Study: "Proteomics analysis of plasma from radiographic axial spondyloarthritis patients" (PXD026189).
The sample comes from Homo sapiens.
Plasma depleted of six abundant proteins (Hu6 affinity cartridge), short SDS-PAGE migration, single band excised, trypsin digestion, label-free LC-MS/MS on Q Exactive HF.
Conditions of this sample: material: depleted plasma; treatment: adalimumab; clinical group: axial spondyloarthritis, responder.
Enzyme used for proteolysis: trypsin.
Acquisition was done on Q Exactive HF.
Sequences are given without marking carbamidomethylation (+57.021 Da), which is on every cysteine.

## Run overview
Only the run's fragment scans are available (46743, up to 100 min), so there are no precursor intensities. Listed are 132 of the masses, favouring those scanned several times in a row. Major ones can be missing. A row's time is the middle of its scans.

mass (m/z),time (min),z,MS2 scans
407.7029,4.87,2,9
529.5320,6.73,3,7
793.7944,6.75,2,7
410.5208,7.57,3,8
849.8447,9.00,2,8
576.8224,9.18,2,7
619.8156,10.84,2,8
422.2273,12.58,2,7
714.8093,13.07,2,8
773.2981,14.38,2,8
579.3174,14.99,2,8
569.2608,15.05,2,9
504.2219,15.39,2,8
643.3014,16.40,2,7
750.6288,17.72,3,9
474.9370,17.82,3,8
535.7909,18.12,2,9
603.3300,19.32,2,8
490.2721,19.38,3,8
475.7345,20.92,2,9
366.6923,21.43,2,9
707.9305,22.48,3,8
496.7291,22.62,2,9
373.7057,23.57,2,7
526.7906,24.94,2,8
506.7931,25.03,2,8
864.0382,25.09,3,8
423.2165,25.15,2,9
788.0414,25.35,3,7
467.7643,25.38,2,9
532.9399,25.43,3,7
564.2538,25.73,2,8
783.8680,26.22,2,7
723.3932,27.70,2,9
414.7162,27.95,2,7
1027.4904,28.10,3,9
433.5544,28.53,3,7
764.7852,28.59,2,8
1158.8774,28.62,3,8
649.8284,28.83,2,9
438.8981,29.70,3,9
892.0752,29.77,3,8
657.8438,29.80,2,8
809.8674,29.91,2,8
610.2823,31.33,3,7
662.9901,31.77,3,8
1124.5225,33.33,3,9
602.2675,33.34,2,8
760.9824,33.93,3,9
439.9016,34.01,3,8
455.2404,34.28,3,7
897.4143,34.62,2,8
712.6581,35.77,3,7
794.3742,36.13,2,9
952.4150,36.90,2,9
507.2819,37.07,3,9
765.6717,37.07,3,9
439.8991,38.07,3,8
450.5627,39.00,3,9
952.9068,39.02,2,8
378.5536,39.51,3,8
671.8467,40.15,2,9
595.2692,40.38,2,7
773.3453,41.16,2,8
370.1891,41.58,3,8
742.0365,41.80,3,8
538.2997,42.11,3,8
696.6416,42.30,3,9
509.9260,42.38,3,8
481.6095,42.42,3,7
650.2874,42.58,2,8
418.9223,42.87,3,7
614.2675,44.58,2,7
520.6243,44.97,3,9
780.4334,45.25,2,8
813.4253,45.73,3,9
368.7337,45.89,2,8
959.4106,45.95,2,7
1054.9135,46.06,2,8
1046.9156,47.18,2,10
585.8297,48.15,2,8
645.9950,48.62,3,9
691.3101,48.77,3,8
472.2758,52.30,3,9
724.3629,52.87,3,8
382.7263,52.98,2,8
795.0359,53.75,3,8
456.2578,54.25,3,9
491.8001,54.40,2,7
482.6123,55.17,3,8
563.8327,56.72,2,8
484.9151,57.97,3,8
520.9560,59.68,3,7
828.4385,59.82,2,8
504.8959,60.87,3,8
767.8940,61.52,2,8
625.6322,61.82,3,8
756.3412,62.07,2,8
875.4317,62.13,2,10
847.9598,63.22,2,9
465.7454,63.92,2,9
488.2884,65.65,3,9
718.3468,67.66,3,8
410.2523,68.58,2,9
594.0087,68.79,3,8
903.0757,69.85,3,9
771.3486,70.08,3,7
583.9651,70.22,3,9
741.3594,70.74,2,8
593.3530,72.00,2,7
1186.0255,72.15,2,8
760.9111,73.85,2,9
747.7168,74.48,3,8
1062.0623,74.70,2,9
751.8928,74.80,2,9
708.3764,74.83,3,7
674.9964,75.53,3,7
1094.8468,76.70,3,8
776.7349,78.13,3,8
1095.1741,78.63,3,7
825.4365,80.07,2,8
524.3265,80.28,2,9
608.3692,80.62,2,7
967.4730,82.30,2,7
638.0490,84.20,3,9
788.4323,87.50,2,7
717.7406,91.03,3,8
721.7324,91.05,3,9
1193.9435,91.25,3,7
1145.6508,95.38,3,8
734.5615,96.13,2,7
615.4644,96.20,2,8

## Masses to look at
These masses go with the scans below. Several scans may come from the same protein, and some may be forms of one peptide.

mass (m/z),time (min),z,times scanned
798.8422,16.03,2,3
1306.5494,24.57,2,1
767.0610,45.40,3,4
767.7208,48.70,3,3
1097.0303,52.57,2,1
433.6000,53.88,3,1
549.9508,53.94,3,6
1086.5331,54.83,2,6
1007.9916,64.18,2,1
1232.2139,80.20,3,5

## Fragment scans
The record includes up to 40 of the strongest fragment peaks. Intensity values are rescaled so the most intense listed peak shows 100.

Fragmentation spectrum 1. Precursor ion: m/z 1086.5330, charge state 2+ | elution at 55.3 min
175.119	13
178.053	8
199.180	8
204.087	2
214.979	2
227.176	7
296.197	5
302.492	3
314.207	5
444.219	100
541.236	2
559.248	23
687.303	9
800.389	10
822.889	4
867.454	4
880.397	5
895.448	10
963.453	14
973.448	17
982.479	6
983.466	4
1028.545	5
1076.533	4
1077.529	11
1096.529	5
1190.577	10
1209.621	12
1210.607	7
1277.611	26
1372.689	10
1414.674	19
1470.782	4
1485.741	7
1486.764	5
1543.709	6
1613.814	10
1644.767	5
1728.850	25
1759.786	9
Top hit: LISVDTEHSNIYLQN[Deamidated]GPDR, 99%
Assigned peaks: y1 = 175.119, y4 = 444.219, y5 = 559.248, y6 = 687.303, y7 = 800.389, y8 = 963.453, y9 = 1076.533, y10 = 1190.577, y11 = 1277.611, y12 = 1414.674, y13 = 1543.709, y14 = 1644.767, y14(2+) = 822.889, y15 = 1759.786, y15(2+) = 880.397, y17(2+) = 973.448, b2 = 227.176, b3 = 314.207, b8 = 895.448, b9 = 982.479, b10 = 1096.529, b11 = 1209.621, b12 = 1372.689, b13 = 1485.741, b14 = 1613.814, b15 = 1728.850, y5-H2O = 541.236, b3-H2O = 296.197, a2 = 199.180, a8 = 867.454, parent-H2O(2+) = 1077.529

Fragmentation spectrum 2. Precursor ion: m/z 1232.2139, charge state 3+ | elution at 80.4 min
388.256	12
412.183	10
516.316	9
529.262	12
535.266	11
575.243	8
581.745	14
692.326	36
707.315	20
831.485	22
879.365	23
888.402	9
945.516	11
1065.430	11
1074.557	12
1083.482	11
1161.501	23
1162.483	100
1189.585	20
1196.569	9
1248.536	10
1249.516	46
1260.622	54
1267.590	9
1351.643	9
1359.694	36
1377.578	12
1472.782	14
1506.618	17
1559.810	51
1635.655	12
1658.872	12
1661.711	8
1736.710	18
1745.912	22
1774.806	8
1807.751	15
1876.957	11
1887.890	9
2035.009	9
Top hit: ADDKVYPGEQYTYMLLATEEQSPGEGDGN[Deamidated]CVTR, 85% / something unlisted, 15%
Assigned peaks: y4 = 535.266, y6 = 707.315, y8 = 879.365, y10 = 1065.430, y11 = 1162.483, y11(2+) = 581.745, y12 = 1249.516, y13 = 1377.578, y14 = 1506.618, y15 = 1635.655, y16 = 1736.710, y17 = 1807.751, b5 = 529.262, b6 = 692.326, b14 = 1661.711, b15 = 1774.806, b16 = 1887.890, b4-H2O = 412.183, internal PGEQY = 575.243

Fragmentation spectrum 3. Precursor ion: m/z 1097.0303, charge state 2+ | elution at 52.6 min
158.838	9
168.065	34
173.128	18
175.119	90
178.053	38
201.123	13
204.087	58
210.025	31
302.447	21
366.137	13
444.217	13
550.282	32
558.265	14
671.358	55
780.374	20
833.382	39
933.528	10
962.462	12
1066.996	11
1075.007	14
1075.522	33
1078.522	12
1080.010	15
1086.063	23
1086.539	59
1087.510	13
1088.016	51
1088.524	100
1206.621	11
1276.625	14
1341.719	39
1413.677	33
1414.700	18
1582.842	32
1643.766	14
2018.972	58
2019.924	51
Top hit: LISVDTEHSNIYLQNGPDR + a sodium ion in place of a proton (+21.982 Da) (site open), 40% / something unlisted, 60%
Assigned peaks: y1 = 175.119, y4 = 444.217, y5 = 558.265, y8 = 962.462, y11 = 1276.625, y12 = 1413.677, y14 = 1643.766, b5 = 550.282, b7 = 780.374, b18 = 2018.972, parent-H2O(2+) = 1088.016, parent-NH3(2+) = 1088.524, internal IS-CO = 173.128, internal IS = 201.123

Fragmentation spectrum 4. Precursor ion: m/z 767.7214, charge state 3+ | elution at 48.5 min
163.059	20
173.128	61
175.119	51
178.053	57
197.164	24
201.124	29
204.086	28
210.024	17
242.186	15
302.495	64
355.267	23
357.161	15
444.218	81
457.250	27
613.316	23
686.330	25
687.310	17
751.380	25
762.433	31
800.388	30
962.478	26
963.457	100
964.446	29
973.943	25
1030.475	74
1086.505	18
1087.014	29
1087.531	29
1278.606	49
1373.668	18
Relative to scan 1, the neutral mass is about 129.09 Da heavier. The peaks in common include that scan's y1, y4, y6, y7 and y8.
Top hit: KLISVDTEHSN[Deamidated]IYLQN[Deamidated]GPDR, 95%
Assigned peaks: y1 = 175.119, y4 = 444.218, y6 = 687.310, y7 = 800.388, y8 = 963.457, y11 = 1278.606, y17(2+) = 973.943, y18(2+) = 1030.475, y19(2+) = 1087.014, b2 = 242.186, b3 = 355.267, b11(2+) = 613.316, b13(2+) = 751.380, internal IS-CO = 173.128, internal IS = 201.124

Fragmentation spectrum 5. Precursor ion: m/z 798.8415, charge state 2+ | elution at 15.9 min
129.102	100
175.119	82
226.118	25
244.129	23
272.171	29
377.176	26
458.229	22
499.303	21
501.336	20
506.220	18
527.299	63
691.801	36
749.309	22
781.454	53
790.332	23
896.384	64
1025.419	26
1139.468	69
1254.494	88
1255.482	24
Top hit: VDKDNEDFQESN[Deamidated]R, 98%
Assigned peaks: y1 = 175.119, y3 = 377.176, y4 = 506.220, y7 = 896.384, y8 = 1025.419, y9 = 1139.468, y10 = 1254.494, y11(2+) = 691.801, y12(2+) = 749.309, b4 = 458.229, parent-NH3(2+) = 790.332, internal DK = 244.129

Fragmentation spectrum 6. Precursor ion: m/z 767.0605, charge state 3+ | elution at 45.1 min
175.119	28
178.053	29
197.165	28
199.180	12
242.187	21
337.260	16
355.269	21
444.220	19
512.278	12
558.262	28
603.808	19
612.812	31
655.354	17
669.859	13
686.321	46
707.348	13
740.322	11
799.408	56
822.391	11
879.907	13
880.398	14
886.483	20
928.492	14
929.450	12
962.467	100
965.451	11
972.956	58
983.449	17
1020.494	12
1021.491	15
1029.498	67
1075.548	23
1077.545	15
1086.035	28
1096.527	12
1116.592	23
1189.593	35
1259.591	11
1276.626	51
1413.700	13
Relative to scan 4, the neutral mass is about 1.98 Da lighter. The peaks in common include scan 4's b2, b3, y1 and y4. Shifted by that mass, divided by the ion's charge: scan 4's y11 to 1276.626, y17(2+) to 972.956, y18(2+) to 1029.498, y19(2+) to 1086.035.
Top hit: KLISVDTEHSNIYLQNGPDR, 99%
Assigned peaks: y1 = 175.119, y4 = 444.220, y5 = 558.262, y6 = 686.321, y7 = 799.408, y8 = 962.467, y9 = 1075.548, y10 = 1189.593, y11 = 1276.626, y12 = 1413.700, y12(2+) = 707.348, y14(2+) = 822.391, y15(2+) = 879.907, y16(2+) = 929.450, y17(2+) = 972.956, y18(2+) = 1029.498, y19(2+) = 1086.035, b2 = 242.187, b3 = 355.269, b8 = 886.483, b9(2+) = 512.278, b11(2+) = 612.812, b16(2+) = 928.492, y11-NH3 = 1259.591, y18-H2O(2+) = 1020.494, y19-NH3(2+) = 1077.545, b3-H2O = 337.260, b11-H2O(2+) = 603.808

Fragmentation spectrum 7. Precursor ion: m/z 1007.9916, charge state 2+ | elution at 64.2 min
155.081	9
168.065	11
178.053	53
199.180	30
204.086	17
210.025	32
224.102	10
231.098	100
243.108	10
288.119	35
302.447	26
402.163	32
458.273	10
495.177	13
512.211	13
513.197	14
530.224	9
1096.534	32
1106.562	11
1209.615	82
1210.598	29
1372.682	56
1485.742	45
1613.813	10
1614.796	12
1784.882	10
Against scan 1, the neutral mass is about 157.08 Da lighter. The peaks in common include that scan's b10, b11, b12, b13 and b14. Shifted by that mass: scan 1's y5 to 402.163 (y4 here), y6 to 530.224 (y5 here).
Top hit: LISVDTEHSNIYLQNGPD, 90%
Assigned peaks: y2 = 231.098, y3 = 288.119, y4 = 402.163, y5 = 530.224, b10 = 1096.534, b11 = 1209.615, b12 = 1372.682, b13 = 1485.742, b14 = 1613.813, b16 = 1784.882, y5-H2O = 512.211, y5-NH3 = 513.197, a2 = 199.180, internal GP = 155.081, internal QN = 243.108

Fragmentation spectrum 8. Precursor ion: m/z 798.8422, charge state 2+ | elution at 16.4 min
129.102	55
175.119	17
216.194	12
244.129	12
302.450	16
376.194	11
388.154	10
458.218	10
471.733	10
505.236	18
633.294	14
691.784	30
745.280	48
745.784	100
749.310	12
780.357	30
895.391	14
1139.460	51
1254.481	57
The same precursor as scan 5. A modification may sit on another residue here, which would move the fragments between the two sites. The peaks in common include scan 5's b4, y1, y9, y10, y11(2+) and y12(2+).
Top hit: VDKDN[Deamidated]EDFQESNR, 95%
Assigned peaks: y1 = 175.119, y3 = 376.194, y4 = 505.236, y5 = 633.294, y6 = 780.357, y7 = 895.391, y9 = 1139.460, y10 = 1254.481, y11(2+) = 691.784, y12(2+) = 749.310, b4 = 458.218, internal DK = 244.129

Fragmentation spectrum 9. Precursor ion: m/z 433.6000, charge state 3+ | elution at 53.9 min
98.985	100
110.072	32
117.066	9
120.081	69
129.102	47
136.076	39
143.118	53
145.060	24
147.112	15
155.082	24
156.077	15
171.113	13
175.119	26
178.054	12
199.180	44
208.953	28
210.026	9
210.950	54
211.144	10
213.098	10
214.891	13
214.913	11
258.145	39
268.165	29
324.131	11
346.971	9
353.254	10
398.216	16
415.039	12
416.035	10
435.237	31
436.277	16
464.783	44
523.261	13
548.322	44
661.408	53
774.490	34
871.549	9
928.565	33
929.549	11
Top hit: SGLIGPLIICKK, 50% / SGLIGPLLICKK, 50%
Assigned peaks (best match): y1 = 147.112, y3 = 435.237, y4 = 548.322, y5 = 661.408, y6 = 774.490, y7 = 871.549, y7(2+) = 436.277, y8 = 928.565, y8(2+) = 464.783, b2 = 145.060, b3 = 258.145, y1-H2O = 129.102, a2 = 117.066, internal IGP = 268.165

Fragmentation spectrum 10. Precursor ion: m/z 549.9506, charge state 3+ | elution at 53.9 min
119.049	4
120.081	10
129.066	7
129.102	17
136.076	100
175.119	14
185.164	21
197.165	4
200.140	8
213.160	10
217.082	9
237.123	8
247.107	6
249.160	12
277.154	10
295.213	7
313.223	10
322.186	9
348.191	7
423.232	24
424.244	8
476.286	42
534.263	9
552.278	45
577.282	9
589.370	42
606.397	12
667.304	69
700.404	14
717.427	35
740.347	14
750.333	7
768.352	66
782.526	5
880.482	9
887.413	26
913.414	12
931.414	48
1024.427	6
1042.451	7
Top hit: KALYLQYTDETFR, 99%
Assigned peaks: y1 = 175.119, y2 = 322.186, y3 = 423.232, y4 = 552.278, y5 = 667.304, y6 = 768.352, y7 = 931.414, b2 = 200.140, b3 = 313.223, b4 = 476.286, b5 = 589.370, b6 = 717.427, y4-H2O = 534.263, y8-NH3 = 1042.451, b3-H2O = 295.213, b6-NH3 = 700.404, internal TD = 217.082, internal LY-CO = 249.160, internal LY = 277.154, internal ALY = 348.191, immonium F = 120.081, immonium Y = 136.076

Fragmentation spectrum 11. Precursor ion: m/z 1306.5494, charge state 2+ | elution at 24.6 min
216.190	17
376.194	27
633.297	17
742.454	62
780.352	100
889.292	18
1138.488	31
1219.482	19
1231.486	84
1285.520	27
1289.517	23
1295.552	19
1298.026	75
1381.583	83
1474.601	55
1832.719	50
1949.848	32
Top hit: TYCSEPEKVDKDNEDFQESNR plus a sodium ion in place of a proton (+21.982 Da), site not determined, 40% / something unlisted, 60%
Assigned peaks: y3 = 376.194, y5 = 633.297, y6 = 780.352, y9 = 1138.488, y11 = 1381.583, y16 = 1949.848, b7 = 889.292, b10 = 1231.486, b12 = 1474.601, b15 = 1832.719, b20(2+) = 1219.482, parent-NH3(2+) = 1298.026

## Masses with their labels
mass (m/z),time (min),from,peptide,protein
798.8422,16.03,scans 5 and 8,VDKDNEDFQESN[Deamidated]R,CP
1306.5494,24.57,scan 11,"TYCSEPEKVDKDNEDFQESNR, carrying a sodium ion in place of a proton (+21.982 Da) at an undetermined site (only a guess)","CP, if the peptide is right"
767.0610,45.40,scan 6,KLISVDTEHSNIYLQNGPDR,CP
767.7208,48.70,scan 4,KLISVDTEHSN[Deamidated]IYLQN[Deamidated]GPDR,CP
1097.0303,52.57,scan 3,LISVDTEHSNIYLQNGPDR with a sodium ion in place of a proton (+21.982 Da); the site is not settled (only a guess),"CP, if the peptide is right"
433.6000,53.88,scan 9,SGLIGPLIICKK (I or L uncertain),CP (or a close relative)
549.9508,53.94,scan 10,KALYLQYTDETFR,CP
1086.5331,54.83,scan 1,LISVDTEHSNIYLQN[Deamidated]GPDR,CP
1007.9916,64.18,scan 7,LISVDTEHSNIYLQNGPD,CP
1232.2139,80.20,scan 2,ADDKVYPGEQYTYMLLATEEQSPGEGDGN[Deamidated]CVTR,CP

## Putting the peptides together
- Scans 1, 2, 4, 5, 6, 7, 8, 9 and 10: 7 peptides of Ceruloplasmin (CP, P00450). These scans cover residues 43-62, 69-81, 145-177, 191-202 and 246-258 of its 1065 residues. 1 of the peptides could also come from a close relative. Scans 3 and 11 may belong here too.